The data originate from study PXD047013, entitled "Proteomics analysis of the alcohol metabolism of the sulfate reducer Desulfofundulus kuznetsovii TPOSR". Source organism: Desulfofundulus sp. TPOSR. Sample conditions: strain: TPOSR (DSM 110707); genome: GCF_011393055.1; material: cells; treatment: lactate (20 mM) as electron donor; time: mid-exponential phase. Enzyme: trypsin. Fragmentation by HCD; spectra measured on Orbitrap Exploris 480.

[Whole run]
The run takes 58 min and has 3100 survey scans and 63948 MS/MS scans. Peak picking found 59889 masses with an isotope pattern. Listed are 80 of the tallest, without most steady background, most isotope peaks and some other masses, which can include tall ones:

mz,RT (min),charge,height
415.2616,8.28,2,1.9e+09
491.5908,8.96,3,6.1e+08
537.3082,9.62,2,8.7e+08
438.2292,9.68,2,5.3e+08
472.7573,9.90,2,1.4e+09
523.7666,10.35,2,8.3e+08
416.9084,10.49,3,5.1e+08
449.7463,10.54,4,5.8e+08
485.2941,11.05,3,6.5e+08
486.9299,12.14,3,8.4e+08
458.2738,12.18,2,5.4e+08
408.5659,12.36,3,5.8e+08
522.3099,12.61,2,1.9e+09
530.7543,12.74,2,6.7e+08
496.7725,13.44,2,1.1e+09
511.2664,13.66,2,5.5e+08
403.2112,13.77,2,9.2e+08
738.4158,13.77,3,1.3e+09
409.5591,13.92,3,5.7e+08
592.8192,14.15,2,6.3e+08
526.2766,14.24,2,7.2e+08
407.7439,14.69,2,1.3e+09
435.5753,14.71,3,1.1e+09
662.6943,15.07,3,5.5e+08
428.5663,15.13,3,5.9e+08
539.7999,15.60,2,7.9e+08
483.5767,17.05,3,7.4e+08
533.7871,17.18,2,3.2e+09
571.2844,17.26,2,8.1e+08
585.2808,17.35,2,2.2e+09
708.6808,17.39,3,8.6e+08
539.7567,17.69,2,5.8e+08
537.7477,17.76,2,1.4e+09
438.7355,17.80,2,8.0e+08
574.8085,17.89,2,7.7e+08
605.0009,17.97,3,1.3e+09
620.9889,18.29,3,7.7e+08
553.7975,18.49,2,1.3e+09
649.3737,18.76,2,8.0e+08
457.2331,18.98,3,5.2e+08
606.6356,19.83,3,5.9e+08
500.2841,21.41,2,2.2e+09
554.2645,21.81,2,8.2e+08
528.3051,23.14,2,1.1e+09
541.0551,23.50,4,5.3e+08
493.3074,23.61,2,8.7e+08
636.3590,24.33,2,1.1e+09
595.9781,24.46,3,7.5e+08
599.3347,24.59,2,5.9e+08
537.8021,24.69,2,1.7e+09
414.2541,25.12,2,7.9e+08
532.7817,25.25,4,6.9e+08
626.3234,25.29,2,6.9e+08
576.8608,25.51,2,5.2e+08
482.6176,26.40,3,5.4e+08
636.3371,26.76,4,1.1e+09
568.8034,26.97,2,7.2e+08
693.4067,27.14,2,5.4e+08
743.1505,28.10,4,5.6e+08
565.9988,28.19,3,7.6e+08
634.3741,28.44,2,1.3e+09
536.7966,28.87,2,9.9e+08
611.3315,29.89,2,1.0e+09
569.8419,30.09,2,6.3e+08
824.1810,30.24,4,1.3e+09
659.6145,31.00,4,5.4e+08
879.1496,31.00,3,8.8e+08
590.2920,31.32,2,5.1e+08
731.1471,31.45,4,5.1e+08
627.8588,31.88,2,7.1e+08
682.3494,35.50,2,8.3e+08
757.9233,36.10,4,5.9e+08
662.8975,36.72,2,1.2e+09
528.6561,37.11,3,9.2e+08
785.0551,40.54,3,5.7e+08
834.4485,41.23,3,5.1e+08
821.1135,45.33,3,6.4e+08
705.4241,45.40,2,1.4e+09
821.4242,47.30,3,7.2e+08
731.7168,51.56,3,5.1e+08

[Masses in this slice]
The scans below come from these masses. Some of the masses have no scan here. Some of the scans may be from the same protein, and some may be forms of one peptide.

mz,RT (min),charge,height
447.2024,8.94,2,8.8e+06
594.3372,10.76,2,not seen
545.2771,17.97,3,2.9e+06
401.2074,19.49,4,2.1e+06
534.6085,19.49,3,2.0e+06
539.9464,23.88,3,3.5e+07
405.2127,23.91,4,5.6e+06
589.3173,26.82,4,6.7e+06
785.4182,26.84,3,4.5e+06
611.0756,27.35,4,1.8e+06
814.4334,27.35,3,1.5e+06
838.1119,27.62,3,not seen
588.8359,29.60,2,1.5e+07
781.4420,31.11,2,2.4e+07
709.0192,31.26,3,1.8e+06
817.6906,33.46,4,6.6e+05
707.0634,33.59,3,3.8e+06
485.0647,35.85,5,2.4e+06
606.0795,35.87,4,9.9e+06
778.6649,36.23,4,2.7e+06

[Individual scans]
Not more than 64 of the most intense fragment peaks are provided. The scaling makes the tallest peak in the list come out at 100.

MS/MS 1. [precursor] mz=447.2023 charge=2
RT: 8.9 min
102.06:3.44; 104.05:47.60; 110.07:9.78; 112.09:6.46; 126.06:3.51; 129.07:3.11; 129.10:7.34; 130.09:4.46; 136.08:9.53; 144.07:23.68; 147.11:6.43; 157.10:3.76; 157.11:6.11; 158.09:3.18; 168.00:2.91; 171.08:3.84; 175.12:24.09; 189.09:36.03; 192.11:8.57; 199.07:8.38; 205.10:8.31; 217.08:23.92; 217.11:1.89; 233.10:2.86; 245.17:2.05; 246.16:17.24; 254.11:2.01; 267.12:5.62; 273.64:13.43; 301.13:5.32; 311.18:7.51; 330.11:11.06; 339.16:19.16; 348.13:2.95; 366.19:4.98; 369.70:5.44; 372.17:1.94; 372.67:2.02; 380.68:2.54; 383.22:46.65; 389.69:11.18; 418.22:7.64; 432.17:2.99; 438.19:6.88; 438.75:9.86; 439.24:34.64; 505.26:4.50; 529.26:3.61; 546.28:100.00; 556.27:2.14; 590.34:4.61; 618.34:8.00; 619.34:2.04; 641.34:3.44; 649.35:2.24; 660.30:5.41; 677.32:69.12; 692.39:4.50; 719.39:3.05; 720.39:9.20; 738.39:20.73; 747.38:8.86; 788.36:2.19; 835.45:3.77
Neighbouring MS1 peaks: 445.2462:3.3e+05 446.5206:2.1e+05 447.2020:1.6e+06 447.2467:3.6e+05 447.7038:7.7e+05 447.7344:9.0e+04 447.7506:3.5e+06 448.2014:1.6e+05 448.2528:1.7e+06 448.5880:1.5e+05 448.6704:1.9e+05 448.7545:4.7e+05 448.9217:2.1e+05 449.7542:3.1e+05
Rank 1: DTMYHAR
Confidence: 99%
From: Peptide deformylase (def, A0A1M6BPS5, Desulfofundulus thermosubterraneus)
Ion assignments:
104.05: immonium M
110.07: immonium H
112.09: immonium R-NH3
136.08: immonium Y
158.09: y1-NH3+
175.12: y1+
189.09: a2+
199.07: b2-H2O+
205.10: internal TM-CO
217.08: b2+
233.10: internal TM
246.16: y2+
273.64: y4++
301.13: internal YH
330.11: b3-H2O+
339.16: y5++
348.13: b3+
366.19: y3-NH3+
372.17: internal YHA
380.68: y6-H2O++
383.22: y3+
389.69: y6++
432.17: internal MYH
438.19: parent-H2O++
529.26: y4-NH3+
546.28: y4+
660.30: y5-NH3+
677.32: y5+

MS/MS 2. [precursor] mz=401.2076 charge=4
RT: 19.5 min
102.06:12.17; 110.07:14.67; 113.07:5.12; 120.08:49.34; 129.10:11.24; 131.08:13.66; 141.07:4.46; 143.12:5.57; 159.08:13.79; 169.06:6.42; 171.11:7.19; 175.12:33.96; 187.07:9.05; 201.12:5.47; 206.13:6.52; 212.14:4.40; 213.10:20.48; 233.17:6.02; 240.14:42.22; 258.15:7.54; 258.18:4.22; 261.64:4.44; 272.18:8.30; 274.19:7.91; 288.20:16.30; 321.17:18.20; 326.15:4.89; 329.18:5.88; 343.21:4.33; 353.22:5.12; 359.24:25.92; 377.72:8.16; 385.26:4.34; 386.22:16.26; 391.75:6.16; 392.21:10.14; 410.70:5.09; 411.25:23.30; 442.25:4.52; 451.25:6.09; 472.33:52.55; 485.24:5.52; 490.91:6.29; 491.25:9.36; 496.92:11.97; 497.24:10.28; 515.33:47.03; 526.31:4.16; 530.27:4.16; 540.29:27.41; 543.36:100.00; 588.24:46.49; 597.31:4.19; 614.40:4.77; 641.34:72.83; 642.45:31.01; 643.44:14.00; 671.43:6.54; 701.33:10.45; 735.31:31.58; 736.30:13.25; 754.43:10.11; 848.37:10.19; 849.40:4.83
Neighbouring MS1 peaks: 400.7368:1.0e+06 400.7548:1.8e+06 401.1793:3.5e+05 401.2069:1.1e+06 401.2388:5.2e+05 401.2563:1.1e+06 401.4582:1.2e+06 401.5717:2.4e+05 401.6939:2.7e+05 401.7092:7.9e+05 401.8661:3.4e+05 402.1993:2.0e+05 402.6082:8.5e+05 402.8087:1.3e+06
Rank 1: LNRDSDFLTEHVR
Confidence: 99%
From: Flagellar biosynthesis protein FlhA (flhA, A0A1M6FVV8, Desulfofundulus thermosubterraneus)
Ion assignments:
102.06: immonium E
110.07: immonium H
120.08: immonium F
175.12: y1+
206.13: y3++
261.64: y4-H2O++
274.19: y2+
321.17: y5++
377.72: y6++
411.25: y3+
442.25: y7-H2O++
451.25: y7++
496.92: y12+++
540.29: y4+
641.34: y5+
701.33: b6+
754.43: y6+

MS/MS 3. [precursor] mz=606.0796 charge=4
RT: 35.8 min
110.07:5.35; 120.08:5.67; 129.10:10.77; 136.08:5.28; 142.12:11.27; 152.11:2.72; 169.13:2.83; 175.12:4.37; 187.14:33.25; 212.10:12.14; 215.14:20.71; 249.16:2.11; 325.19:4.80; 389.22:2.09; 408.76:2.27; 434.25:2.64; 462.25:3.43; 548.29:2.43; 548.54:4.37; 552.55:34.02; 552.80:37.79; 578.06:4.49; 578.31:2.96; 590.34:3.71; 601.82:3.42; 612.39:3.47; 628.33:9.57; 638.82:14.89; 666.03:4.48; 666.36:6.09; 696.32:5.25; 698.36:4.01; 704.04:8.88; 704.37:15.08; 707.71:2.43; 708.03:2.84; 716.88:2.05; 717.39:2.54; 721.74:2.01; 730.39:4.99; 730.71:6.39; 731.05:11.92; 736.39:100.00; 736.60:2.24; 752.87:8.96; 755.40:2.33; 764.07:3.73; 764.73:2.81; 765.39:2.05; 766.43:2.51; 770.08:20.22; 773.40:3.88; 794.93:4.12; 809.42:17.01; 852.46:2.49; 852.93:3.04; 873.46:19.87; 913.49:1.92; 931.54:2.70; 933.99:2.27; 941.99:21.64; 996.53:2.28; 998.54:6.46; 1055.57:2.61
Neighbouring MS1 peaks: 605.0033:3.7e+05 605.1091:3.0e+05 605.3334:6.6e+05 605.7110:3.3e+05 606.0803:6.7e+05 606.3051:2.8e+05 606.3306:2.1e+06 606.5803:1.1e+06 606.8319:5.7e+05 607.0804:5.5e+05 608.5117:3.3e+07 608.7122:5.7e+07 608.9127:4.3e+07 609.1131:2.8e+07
Rank 1: ITPNIHKLLDNLRDTMYHAR
Confidence: 99%
From: Peptide deformylase (def, A0A1M6BPS5, Desulfofundulus thermosubterraneus)
Ion assignments:
110.07: immonium H
136.08: immonium Y
175.12: y1+
187.14: a2+
212.10: internal PN
215.14: b2+
325.19: internal PNI
462.25: internal PNIH
552.55: y18++++
552.80: y18++++ isotope
590.34: internal PNIHK
601.82: parent-NH3++++
628.33: y15+++
638.82: y10++
666.03: y16+++
666.36: y16+++ isotope
696.32: y11++
704.04: y17+++
704.37: y17+++ isotope
736.39: y18+++
752.87: y12++
770.08: y19+++
809.42: y13++
873.46: y14++
941.99: y15++
998.54: y16++
1055.57: y17++

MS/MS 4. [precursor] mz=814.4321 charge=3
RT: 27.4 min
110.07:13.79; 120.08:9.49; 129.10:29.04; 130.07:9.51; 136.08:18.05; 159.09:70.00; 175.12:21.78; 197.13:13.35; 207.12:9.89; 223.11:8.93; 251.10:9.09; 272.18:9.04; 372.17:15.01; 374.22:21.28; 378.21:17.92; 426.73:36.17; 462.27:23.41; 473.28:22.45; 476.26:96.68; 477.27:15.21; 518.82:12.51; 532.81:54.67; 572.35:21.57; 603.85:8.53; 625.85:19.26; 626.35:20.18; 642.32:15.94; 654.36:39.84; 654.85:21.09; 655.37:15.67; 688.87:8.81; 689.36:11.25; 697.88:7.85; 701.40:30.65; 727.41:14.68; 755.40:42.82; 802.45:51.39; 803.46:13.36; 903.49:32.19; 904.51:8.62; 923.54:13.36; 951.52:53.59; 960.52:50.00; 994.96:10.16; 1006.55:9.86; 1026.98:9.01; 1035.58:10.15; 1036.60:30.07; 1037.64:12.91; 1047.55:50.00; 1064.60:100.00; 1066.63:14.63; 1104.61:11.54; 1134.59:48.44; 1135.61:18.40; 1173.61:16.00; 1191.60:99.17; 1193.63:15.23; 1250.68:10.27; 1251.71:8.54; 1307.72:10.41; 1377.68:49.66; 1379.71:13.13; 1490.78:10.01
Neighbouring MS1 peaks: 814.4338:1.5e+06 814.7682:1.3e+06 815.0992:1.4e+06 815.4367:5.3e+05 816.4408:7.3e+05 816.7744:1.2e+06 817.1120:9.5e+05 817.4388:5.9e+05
Rank 1: SFHNRIPVIWGSSGTTEVVAQR
Confidence: 99%
From: Bifunctional phosphoglucose/phosphomannose isomerase (SAMN02745219_00584, A0A1M6C3N7, Desulfofundulus thermosubterraneus)
Ion assignments:
110.07: immonium H
120.08: immonium F
159.09: immonium W
175.12: y1+
197.13: internal PV
207.12: a2+
372.17: b3+
374.22: y3+
378.21: b6++
426.73: b7++
473.28: y4+
476.26: b8++
532.81: b9++
572.35: y5+
625.85: b10++
626.35: b10++ isotope
642.32: b5+
654.36: b11++
688.87: b12-H2O++
689.36: b12-NH3++
697.88: b12++
701.40: y6+
755.40: b6+
802.45: y7+
903.49: y8+
951.52: b8+
960.52: y9+
1035.58: y19++
1047.55: y10+
1064.60: b9+
1134.59: y11+
1173.61: y12-H2O+
1191.60: y12+
1250.68: b10+
1307.72: b11+
1377.68: y13+
1490.78: y14+

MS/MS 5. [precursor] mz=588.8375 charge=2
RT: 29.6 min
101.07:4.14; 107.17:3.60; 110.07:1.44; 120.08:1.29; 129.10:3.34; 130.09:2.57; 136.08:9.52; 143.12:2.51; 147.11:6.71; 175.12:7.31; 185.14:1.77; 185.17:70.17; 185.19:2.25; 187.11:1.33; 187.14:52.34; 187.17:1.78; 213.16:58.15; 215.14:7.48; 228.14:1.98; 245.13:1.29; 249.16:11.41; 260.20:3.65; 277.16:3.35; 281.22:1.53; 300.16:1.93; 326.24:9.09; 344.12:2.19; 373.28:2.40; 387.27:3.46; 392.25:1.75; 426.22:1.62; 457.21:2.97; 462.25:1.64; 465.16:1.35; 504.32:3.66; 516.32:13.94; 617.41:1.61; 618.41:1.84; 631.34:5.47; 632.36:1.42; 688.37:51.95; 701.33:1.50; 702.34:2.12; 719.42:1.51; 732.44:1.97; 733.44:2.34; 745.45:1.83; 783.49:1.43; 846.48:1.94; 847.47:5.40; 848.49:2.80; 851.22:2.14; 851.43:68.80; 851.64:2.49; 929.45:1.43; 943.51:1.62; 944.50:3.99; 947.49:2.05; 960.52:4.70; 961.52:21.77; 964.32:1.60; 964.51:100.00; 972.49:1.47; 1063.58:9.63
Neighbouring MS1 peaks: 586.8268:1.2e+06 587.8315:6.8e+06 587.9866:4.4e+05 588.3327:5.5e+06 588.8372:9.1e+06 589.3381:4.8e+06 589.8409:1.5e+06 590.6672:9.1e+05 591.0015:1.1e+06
Rank 1: IVLYGDEVLR
Confidence: 99%
From: Peptide deformylase (def, A0A1M6BPS5, Desulfofundulus thermosubterraneus)
Ion assignments:
136.08: immonium Y
175.12: y1+
185.17: a2+
213.16: b2+
249.16: internal LY-CO
277.16: internal LY
326.24: b3+
387.27: y3+
426.22: y7++
516.32: y4+
631.34: y5+
688.37: y6+
851.43: y7+
947.49: y8-NH3+
964.51: y8+
1063.58: y9+

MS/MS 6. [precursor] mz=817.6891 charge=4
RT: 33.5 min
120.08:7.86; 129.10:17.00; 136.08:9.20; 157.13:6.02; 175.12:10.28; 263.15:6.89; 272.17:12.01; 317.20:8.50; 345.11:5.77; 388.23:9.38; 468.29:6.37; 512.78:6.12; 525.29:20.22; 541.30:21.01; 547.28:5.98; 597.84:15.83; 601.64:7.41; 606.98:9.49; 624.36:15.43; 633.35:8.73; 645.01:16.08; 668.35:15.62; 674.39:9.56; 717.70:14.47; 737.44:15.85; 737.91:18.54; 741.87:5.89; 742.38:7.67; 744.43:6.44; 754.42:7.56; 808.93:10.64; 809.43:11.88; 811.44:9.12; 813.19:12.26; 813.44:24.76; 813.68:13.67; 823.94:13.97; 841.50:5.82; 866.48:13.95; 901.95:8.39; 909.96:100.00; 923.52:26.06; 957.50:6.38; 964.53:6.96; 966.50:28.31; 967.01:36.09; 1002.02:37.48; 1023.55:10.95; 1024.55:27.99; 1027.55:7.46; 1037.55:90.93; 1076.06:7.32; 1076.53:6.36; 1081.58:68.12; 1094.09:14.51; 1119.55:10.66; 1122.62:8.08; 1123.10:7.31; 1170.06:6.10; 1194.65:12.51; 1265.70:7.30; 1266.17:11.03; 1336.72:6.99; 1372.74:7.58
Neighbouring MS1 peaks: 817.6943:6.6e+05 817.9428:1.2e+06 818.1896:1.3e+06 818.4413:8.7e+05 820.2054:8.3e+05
Rank 1: RVLPDRVVFTYQGDGDLAAIGTGEIVHAAAR
Confidence: 99%
From: 2-oxoglutarate ferredoxin oxidoreductase subunit beta (SAMN02745219_02231, A0A1M6I7J2, Desulfofundulus thermosubterraneus)
Ion assignments:
120.08: immonium F
136.08: immonium Y
175.12: y1+
263.15: y5++
317.20: y3+
345.11: internal GDGD
388.23: y4+
468.29: b8++
512.78: y10++
525.29: y5+
541.30: y11++
597.84: y12++
606.98: b16+++
624.36: y6+
633.35: y13++
668.35: b18+++
737.44: b6+
737.91: b12++
811.44: y17++
813.19: parent-H2O++++
813.44: parent-NH3++++
813.68: parent-NH3++++ isotope
823.94: b14++
866.48: y8+
909.96: b16++
923.52: y9+
957.50: b17-H2O++
966.50: b17++
1002.02: b18++
1024.55: y10+
1037.55: b19++
1081.58: y11+
1094.09: b20++
1194.65: y12+
1265.70: y13+
1266.17: b24++
1336.72: y14+

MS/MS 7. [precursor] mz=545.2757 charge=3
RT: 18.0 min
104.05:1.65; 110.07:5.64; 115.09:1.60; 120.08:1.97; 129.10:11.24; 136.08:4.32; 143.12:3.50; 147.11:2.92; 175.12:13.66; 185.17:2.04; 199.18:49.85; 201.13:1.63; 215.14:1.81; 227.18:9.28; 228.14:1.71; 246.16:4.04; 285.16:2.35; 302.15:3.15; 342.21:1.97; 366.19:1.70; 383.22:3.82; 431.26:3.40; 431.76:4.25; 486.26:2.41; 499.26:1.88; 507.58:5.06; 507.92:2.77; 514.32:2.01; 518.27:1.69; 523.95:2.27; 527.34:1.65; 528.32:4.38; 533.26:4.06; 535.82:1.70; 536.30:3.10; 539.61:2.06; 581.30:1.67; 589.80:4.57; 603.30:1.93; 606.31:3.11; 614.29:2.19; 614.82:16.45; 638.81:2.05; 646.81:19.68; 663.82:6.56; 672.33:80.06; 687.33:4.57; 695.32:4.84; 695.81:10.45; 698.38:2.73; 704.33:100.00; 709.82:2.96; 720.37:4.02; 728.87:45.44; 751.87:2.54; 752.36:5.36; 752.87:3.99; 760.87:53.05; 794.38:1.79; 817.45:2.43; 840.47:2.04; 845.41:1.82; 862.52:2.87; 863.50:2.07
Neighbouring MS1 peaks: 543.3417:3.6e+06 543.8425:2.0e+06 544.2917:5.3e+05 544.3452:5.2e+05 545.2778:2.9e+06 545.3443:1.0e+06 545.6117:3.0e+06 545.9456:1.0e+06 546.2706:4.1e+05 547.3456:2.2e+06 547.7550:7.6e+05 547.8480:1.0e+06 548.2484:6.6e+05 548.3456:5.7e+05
Compared with scan 1, the neutral mass is about 740.42 Da heavier. The peaks in common include that scan's y1+, y2+ and y3+.
Rank 1: LLDNLRDTM(ox)YHAR
Confidence: 99%
From: Peptide deformylase (def, A0A1M6BPS5, Desulfofundulus thermosubterraneus)
Ion assignments:
104.05: immonium M
110.07: immonium H
136.08: immonium Y
175.12: y1+
199.18: a2+
227.18: b2+
228.14: internal NL
246.16: y2+
342.21: b3+
366.19: y3-NH3+
383.22: y3+
499.26: internal DNLR
523.95: parent-CH4SO+++
533.26: y8++
539.61: parent-NH3+++
589.80: y9++
614.82: y10-CH4SO++
646.81: y10++
672.33: y11-CH4SO++
695.32: y11-H2O++
695.81: y11-NH3++
704.33: y11++
728.87: y12-CH4SO++
751.87: y12-H2O++
752.36: y12-NH3++
760.87: y12++
794.38: y6+
840.47: b7+

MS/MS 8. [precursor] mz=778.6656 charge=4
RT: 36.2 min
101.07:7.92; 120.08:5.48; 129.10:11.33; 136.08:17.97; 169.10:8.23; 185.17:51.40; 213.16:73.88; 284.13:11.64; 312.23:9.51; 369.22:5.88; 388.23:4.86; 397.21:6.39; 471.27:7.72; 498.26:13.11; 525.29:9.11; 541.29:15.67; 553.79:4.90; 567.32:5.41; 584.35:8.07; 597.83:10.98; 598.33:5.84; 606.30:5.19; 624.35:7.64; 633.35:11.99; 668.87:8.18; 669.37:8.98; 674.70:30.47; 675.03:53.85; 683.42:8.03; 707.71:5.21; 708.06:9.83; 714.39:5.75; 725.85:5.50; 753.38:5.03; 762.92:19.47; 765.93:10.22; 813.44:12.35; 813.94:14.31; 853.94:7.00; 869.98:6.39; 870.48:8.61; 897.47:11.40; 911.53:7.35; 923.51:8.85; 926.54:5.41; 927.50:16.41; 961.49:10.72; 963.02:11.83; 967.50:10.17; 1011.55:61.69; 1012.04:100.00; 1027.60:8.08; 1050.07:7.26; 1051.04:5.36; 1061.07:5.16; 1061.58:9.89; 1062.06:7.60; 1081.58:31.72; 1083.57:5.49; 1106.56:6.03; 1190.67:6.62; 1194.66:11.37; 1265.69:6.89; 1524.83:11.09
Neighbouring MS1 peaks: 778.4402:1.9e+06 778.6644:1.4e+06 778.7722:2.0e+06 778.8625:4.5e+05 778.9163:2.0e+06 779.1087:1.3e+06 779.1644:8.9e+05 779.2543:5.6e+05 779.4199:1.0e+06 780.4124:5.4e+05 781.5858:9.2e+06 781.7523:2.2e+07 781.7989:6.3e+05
Against scan 6, this peptide measures about 156.09 Da lighter. The peaks in common include scan 6's y6+, y9+, y11+, y11++, y12+, y12++, y13+ and y13++.
Rank 1: VLPDRVVFTYQGDGDLAAIGTGEIVHAAAR
Confidence: 90%
From: 2-oxoglutarate ferredoxin oxidoreductase subunit beta (SAMN02745219_02231, A0A1M6I7J2, Desulfofundulus thermosubterraneus)
Ion assignments:
101.07: immonium Q
120.08: immonium F
136.08: immonium Y
185.17: a2+
213.16: b2+
369.22: y7++
388.23: y4+
525.29: y5+
541.29: y11++
567.32: internal PDRVV
597.83: y12++
624.35: y6+
633.35: y13++
668.87: y14++
669.37: y14++ isotope
897.47: y19++
923.51: y9+
926.54: b8+
961.49: y20++
1027.60: b9+
1081.58: y11+
1190.67: b10+
1194.66: y12+
1265.69: y13+

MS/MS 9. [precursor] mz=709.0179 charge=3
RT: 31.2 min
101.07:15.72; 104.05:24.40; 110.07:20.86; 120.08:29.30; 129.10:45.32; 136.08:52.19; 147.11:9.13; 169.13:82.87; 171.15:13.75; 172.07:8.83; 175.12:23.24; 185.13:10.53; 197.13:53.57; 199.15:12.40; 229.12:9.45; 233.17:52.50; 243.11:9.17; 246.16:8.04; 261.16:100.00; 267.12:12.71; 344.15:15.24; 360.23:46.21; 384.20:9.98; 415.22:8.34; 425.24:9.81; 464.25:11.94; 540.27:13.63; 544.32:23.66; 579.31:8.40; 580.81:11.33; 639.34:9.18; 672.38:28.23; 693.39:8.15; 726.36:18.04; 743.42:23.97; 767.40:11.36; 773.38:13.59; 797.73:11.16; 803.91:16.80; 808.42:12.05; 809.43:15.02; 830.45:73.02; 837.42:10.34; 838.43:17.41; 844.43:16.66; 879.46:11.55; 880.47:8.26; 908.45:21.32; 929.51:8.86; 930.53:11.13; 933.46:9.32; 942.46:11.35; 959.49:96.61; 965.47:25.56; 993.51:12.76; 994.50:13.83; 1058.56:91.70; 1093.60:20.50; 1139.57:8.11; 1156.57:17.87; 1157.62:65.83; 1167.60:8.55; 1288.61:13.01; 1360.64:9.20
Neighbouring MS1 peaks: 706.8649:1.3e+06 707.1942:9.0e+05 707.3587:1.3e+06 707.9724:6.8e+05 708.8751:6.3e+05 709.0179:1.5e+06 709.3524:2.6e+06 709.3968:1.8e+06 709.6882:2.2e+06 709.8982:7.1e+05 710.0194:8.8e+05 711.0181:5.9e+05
Rank 1: no reliable match

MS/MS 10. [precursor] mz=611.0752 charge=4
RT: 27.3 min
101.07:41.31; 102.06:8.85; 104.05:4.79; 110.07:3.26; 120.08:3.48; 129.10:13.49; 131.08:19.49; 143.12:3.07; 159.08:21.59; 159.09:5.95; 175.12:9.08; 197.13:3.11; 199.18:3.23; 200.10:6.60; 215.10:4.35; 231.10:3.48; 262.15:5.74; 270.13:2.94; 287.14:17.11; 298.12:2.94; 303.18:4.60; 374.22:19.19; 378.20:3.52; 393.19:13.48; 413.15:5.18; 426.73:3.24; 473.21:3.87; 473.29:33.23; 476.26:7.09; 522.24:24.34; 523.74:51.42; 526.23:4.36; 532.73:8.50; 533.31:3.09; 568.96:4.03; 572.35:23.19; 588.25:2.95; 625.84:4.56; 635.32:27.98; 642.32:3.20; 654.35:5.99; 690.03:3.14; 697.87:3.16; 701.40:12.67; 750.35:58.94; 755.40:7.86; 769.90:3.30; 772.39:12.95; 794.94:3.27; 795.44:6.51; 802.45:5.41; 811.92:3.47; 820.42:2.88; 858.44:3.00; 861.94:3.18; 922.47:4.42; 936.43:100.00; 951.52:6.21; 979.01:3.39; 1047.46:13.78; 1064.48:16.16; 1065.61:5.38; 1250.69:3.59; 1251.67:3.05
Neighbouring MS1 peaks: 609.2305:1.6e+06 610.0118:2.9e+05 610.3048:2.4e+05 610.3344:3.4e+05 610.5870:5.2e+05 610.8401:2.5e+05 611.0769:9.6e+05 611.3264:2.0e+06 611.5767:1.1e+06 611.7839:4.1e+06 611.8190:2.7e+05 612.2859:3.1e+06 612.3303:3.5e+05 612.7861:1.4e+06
The same neutral mass as scan 4, at another charge and at about the same time. Shared peaks include that scan's b11++, b12++, y1+, y3+, y4+, y5+, y6+ and y7+.
Rank 1: SFHNRIPVIWGSSGTTEVVAQR
Confidence: 99%
From: Bifunctional phosphoglucose/phosphomannose isomerase (SAMN02745219_00584, A0A1M6C3N7, Desulfofundulus thermosubterraneus)
Ion assignments:
101.07: immonium Q
102.06: immonium E
110.07: immonium H
120.08: immonium F
159.09: immonium W
175.12: y1+
303.18: y2+
374.22: y3+
378.20: b6++
426.73: b7++
473.29: y4+
476.26: b8++
572.35: y5+
625.84: b10++
642.32: b5+
654.35: b11++
690.03: b19+++
697.87: b12++
701.40: y6+
755.40: b6+
769.90: b14++
802.45: y7+
820.42: b15++
861.94: b16-H2O++
951.52: b8+
1250.69: b10+

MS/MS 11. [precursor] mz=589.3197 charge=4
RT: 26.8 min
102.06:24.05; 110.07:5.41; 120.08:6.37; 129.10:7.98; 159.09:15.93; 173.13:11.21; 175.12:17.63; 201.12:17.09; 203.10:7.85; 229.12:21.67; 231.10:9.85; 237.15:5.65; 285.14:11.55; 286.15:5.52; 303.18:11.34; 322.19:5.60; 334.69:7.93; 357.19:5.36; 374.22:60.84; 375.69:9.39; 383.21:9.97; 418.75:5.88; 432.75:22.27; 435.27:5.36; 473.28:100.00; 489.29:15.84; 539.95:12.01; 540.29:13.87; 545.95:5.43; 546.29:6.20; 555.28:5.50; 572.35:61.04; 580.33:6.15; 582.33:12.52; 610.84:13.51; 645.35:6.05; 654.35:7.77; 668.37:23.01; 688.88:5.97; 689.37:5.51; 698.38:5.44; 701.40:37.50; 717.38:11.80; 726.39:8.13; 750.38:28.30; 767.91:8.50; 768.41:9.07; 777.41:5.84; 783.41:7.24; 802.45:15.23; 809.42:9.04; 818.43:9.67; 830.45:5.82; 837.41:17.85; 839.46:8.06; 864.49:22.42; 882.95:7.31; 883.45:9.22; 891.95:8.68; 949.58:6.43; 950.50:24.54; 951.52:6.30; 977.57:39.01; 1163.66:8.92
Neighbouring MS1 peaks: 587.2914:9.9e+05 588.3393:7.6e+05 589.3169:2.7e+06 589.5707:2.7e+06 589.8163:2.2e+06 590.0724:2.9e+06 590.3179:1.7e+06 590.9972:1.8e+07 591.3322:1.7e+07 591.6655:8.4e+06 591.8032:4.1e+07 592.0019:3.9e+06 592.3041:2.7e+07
Relative to scan 10, this peptide measures about 87.02 Da lighter. The peaks in common include scan 10's y1+, y2+, y3+, y4+, y5+, y6+ and y7+. Shifted by that mass, divided by the ion's charge: that scan's b5+ to 555.28 (b4+ here), b6+ to 668.37 (b5+ here), b6++ to 334.69 (b5++ here), b7++ to 383.21 (b6++ here), b8+ to 864.49 (b7+ here).
Rank 1: FHNRIPVIWGSSGTTEVVAQR
Confidence: 99%
From: Bifunctional phosphoglucose/phosphomannose isomerase (SAMN02745219_00584, A0A1M6C3N7, Desulfofundulus thermosubterraneus)
Ion assignments:
102.06: immonium E
110.07: immonium H
120.08: immonium F
159.09: immonium W
175.12: y1+
201.12: internal EV-CO
203.10: internal TT
229.12: internal EV
231.10: internal TE
237.15: y4++
285.14: b2+
286.15: y2-NH3+
303.18: y2+
334.69: b5++
357.19: y3-NH3+
374.22: y3+
383.21: b6++
432.75: b7++
473.28: y4+
489.29: b8++
555.28: b4+
572.35: y5+
582.33: b9++
610.84: b10++
645.35: b11-H2O++
654.35: b11++
668.37: b5+
701.40: y6+
717.38: b13-H2O++
726.39: b13++
767.91: b14-H2O++
768.41: b14-H2O++ isotope
802.45: y7+
818.43: b15-H2O++
864.49: b7+
882.95: b16-H2O++
883.45: b16-H2O++ isotope
891.95: b16++
949.58: a8+
977.57: b8+
1163.66: b9+

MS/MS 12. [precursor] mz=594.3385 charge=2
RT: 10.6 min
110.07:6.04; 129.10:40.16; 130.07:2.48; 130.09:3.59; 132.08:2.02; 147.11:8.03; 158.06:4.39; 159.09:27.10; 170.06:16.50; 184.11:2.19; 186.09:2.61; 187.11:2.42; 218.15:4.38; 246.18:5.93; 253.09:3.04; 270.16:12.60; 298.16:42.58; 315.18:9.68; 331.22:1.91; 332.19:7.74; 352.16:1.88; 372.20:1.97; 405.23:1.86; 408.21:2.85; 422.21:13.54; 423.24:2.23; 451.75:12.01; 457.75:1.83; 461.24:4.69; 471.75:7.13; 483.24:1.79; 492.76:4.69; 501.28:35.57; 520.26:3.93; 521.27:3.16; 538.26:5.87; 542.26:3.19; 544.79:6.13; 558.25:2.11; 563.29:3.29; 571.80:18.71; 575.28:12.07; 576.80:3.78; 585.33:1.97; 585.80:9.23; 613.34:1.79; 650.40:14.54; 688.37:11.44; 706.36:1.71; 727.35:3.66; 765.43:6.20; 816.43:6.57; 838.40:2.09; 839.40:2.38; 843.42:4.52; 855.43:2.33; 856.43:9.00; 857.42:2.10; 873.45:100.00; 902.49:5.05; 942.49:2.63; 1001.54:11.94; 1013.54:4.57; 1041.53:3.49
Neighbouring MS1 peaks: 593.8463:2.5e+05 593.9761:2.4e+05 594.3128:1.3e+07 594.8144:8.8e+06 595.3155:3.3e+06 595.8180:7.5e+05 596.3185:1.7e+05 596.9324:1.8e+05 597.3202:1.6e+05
Rank 1: VSVHDPAHVVK
Confidence: 90%
From: 2-oxoglutarate ferredoxin oxidoreductase subunit beta (SAMN02745219_02231, A0A1M6I7J2, Desulfofundulus thermosubterraneus)
Ion assignments:
110.07: immonium H
129.10: y1-H2O+
130.09: y1-NH3+
147.11: y1+
187.11: b2+
246.18: y2+
352.16: internal VHD
405.23: b4-H2O+
422.21: b8++
423.24: b4+
451.75: y8++
471.75: b9++
492.76: y9-NH3++
501.28: y9++
520.26: b5-H2O+
521.27: b10++
538.26: b5+
544.79: y10++
585.33: parent-H2O++
650.40: y6+
706.36: b7+
765.43: y7+
843.42: b8+
902.49: y8+
942.49: b9+
1001.54: y9+
Probably mixed in: WKGQINENAK [z=2] - y2+ 218.15, b2+ 315.18, y3+ 332.19, b3+ 372.20, y4+ 461.24, y5+ 575.28, b5+ 613.34, y6+ 688.37, y7+ 816.43, y8+ 873.45

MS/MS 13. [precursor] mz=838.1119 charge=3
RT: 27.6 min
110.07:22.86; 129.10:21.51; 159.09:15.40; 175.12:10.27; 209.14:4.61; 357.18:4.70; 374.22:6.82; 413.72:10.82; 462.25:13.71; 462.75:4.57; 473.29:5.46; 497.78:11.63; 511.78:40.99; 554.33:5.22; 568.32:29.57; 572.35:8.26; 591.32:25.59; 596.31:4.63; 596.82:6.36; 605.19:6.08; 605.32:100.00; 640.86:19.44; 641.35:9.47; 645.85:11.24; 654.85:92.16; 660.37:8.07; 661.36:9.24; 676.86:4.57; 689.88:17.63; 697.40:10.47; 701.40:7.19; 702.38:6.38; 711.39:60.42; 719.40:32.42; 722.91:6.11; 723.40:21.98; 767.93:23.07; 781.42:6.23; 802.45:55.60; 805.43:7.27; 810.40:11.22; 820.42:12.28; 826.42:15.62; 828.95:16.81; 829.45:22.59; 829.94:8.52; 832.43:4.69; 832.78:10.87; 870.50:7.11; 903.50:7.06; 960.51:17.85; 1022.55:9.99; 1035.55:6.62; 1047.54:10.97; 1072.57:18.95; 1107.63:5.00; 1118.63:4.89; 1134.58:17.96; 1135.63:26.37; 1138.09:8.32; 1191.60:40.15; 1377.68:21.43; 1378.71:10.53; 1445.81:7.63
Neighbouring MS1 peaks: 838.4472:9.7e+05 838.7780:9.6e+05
Compared with scan 4, the neutral mass is about 71.04 Da heavier. Shared peaks include that scan's y6+, y7+, y8+, y9+, y10+, y11+, y12+ and y13+. Moved by the same mass, divided by the ion's charge: scan 4's b6+ to 826.42 (b7+ here), b6++ to 413.72 (b7++ here), b7++ to 462.25 (b8++ here), b8+ to 1022.55 (b9+ here), b8++ to 511.78 (b9++ here).
Rank 1: ASFHNRIPVIWGSSGTTEVVAQR
Confidence: 99%
From: Bifunctional phosphoglucose/phosphomannose isomerase (SAMN02745219_00584, A0A1M6C3N7, Desulfofundulus thermosubterraneus)
Ion assignments:
110.07: immonium H
159.09: immonium W
175.12: y1+
357.18: b6++
374.22: y3+
413.72: b7++
462.25: b8++
473.29: y4+
511.78: b9++
568.32: b10++
572.35: y5+
596.31: y12++
661.36: b11++
689.88: b12++
701.40: y6+
802.45: y7+
805.43: b15++
826.42: b7+
832.43: parent-NH3+++
832.78: parent-NH3+++ isotope
903.50: y8+
960.51: y9+
1022.55: b9+
1035.55: y19++
1047.54: y10+
1118.63: b10-NH3+
1134.58: y11+
1135.63: b10+
1191.60: y12+
1377.68: y13+

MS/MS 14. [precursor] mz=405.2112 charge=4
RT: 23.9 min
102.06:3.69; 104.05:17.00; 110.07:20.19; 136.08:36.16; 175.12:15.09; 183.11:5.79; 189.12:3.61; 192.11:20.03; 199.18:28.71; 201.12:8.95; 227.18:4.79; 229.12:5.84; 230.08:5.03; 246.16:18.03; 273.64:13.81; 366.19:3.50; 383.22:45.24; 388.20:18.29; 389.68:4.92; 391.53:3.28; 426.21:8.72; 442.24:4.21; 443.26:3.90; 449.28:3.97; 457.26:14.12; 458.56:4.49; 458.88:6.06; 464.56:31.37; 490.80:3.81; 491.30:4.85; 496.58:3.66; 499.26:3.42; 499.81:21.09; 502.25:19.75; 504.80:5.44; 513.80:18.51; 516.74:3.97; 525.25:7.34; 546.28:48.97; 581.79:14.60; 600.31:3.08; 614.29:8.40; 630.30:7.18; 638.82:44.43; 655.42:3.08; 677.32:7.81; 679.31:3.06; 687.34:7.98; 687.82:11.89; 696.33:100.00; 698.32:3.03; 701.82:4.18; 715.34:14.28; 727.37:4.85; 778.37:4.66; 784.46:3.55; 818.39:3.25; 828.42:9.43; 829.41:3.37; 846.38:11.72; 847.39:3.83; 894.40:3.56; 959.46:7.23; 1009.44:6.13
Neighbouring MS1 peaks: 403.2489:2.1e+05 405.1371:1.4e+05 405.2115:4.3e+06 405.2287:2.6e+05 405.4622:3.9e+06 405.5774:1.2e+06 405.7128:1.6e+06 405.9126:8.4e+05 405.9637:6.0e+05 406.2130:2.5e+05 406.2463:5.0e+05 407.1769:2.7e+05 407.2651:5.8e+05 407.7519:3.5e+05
Relative to scan 7, this peptide measures about 15.99 Da lighter. Recurring here: that scan's b2+, y1+, y2+ and y3+. Moved by the same mass, divided by the ion's charge: scan 7's y6+ to 778.37, y8++ to 525.25, y9++ to 581.79, y10++ to 638.82, y11++ to 696.33.
Rank 1: LLDNLRDTMYHAR
Confidence: 99%
From: Peptide deformylase (def, A0A1M6BPS5, Desulfofundulus thermosubterraneus)
Ion assignments:
104.05: immonium M
110.07: immonium H
136.08: immonium Y
175.12: y1+
192.11: y3++
199.18: a2+
201.12: internal LD-CO
227.18: b2+
229.12: internal LD
230.08: internal DN
246.16: y2+
273.64: y4++
366.19: y3-NH3+
383.22: y3+
388.20: y9+++
389.68: y6++
426.21: y10+++
464.56: y11+++
499.26: internal DNLR
502.25: y12+++
516.74: y8-NH3++
525.25: y8++
546.28: y4+
581.79: y9++
630.30: y10-NH3++
638.82: y10++
677.32: y5+
687.82: y11-NH3++
696.33: y11++
778.37: y6+

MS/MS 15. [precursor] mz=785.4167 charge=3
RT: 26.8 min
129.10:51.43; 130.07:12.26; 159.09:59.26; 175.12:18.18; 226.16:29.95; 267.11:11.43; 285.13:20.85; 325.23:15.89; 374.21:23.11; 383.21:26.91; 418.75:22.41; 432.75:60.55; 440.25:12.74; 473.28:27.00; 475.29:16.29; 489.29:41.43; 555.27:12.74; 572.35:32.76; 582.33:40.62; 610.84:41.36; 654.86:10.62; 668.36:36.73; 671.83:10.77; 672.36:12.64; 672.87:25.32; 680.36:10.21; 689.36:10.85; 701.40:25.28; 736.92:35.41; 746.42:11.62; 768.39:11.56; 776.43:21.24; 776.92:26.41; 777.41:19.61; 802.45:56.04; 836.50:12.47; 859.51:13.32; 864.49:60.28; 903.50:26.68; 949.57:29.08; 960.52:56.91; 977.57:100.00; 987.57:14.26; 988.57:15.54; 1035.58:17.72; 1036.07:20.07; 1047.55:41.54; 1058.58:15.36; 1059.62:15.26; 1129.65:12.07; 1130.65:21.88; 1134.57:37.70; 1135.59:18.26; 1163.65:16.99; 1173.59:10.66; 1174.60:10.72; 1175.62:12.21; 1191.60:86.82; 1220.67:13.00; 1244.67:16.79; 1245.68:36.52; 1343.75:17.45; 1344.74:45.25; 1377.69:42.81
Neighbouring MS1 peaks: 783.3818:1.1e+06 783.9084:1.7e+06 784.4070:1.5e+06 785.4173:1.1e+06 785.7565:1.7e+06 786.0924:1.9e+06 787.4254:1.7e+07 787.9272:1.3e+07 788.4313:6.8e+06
Same neutral mass as scan 11, at another charge and at about the same time. Shared peaks include scan 11's b9++, b10++, y1+, y3+, y4+, y5+, y6+ and y7+.
Rank 1: FHNRIPVIWGSSGTTEVVAQR
Confidence: 99%
From: Bifunctional phosphoglucose/phosphomannose isomerase (SAMN02745219_00584, A0A1M6C3N7, Desulfofundulus thermosubterraneus)
Ion assignments:
159.09: immonium W
175.12: y1+
285.13: b2+
374.21: y3+
383.21: b6++
432.75: b7++
473.28: y4+
489.29: b8++
555.27: b4+
572.35: y5+
582.33: b9++
610.84: b10++
668.36: b5+
689.36: b12-NH3++
701.40: y6+
768.39: b14-NH3++
802.45: y7+
836.50: a7+
864.49: b7+
903.50: y8+
949.57: a8+
960.52: y9+
977.57: b8+
1047.55: y10+
1134.57: y11+
1163.65: b9+
1173.59: y12-H2O+
1174.60: y12-H2O+ isotope
1191.60: y12+
1220.67: b10+
1377.69: y13+

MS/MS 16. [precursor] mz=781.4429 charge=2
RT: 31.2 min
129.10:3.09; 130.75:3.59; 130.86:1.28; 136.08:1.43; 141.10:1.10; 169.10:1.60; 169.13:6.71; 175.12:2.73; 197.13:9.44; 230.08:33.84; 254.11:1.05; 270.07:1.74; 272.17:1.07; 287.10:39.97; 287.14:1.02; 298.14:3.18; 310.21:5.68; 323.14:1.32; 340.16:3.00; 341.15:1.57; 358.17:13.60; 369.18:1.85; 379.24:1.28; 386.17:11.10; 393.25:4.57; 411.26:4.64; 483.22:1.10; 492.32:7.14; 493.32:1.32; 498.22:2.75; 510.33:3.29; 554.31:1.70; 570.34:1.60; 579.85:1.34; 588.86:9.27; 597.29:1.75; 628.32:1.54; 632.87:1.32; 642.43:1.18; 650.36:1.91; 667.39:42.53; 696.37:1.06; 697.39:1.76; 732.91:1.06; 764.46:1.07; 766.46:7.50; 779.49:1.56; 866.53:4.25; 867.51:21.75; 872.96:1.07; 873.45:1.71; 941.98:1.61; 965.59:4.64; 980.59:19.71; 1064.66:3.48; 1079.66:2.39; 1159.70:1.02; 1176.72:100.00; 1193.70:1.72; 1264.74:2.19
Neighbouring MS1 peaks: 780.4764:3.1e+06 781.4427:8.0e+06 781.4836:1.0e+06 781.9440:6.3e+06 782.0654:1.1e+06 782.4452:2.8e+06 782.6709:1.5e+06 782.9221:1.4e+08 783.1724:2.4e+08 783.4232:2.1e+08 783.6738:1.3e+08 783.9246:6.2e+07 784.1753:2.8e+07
Rank 1: NDGVPVITVPGGIAPR
Confidence: 99%
From: Bifunctional phosphoglucose/phosphomannose isomerase (SAMN02745219_00584, A0A1M6C3N7, Desulfofundulus thermosubterraneus)
Ion assignments:
141.10: internal AP-CO
169.10: internal AP
169.13: internal VP-CO
175.12: y1+
197.13: internal VP
230.08: b2+
270.07: b3-NH3+
272.17: y2+
287.10: b3+
310.21: internal PVI
358.17: a4+
369.18: internal DGVP
386.17: b4+
411.26: internal PVIT
483.22: b5+
510.33: internal PVITV
570.34: y6+
579.85: y12-H2O++
588.86: y12++
650.36: y7-NH3+
667.39: y7+
766.46: y8+
867.51: y9+
980.59: y10+
1079.66: y11+
1159.70: y12-NH3+
1176.72: y12+

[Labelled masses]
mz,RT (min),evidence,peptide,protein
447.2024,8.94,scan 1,DTMYHAR,def
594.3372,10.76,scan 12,VSVHDPAHVVK,2-oxoglutarate ferredoxin oxidoreductase subunit beta (A0A1M6I7J2)
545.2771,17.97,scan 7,LLDNLRDTM(ox)YHAR,def
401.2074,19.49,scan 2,LNRDSDFLTEHVR,flhA
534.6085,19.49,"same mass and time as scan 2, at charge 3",LNRDSDFLTEHVR,flhA
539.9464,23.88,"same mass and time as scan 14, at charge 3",LLDNLRDTMYHAR,def
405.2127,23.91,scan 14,LLDNLRDTMYHAR,def
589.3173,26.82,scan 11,FHNRIPVIWGSSGTTEVVAQR,Bifunctional phosphoglucose/phosphomannose isomerase (A0A1M6C3N7)
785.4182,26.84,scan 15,FHNRIPVIWGSSGTTEVVAQR,Bifunctional phosphoglucose/phosphomannose isomerase (A0A1M6C3N7)
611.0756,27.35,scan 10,SFHNRIPVIWGSSGTTEVVAQR,Bifunctional phosphoglucose/phosphomannose isomerase (A0A1M6C3N7)
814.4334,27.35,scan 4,SFHNRIPVIWGSSGTTEVVAQR,Bifunctional phosphoglucose/phosphomannose isomerase (A0A1M6C3N7)
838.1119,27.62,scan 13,ASFHNRIPVIWGSSGTTEVVAQR,Bifunctional phosphoglucose/phosphomannose isomerase (A0A1M6C3N7)
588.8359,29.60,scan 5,IVLYGDEVLR,def
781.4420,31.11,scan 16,NDGVPVITVPGGIAPR,Bifunctional phosphoglucose/phosphomannose isomerase (A0A1M6C3N7)
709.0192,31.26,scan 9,no label,-
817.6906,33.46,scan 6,RVLPDRVVFTYQGDGDLAAIGTGEIVHAAAR,2-oxoglutarate ferredoxin oxidoreductase subunit beta (A0A1M6I7J2)
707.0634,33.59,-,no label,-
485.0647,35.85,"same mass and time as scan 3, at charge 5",ITPNIHKLLDNLRDTMYHAR,def
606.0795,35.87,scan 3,ITPNIHKLLDNLRDTMYHAR,def
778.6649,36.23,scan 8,VLPDRVVFTYQGDGDLAAIGTGEIVHAAAR,2-oxoglutarate ferredoxin oxidoreductase subunit beta (A0A1M6I7J2)

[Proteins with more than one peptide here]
- Scans 1, 3, 5, 7 and 14: 4 peptides of Peptide deformylase (def, A0A1M6BPS5, Desulfofundulus thermosubterraneus). These scans cover residues 6-15 and 24-43 of its 154 residues.
- Scans 4, 10, 11, 13, 15 and 16: 4 peptides of Bifunctional phosphoglucose/phosphomannose isomerase (SAMN02745219_00584, A0A1M6C3N7, Desulfofundulus thermosubterraneus). These scans cover residues 136-151 and 208-230 of its 353 residues.
- Scans 6, 8 and 12: 3 peptides of 2-oxoglutarate ferredoxin oxidoreductase subunit beta (SAMN02745219_02231, A0A1M6I7J2, Desulfofundulus thermosubterraneus). These scans cover residues 81-111 and 176-186 of its 248 residues.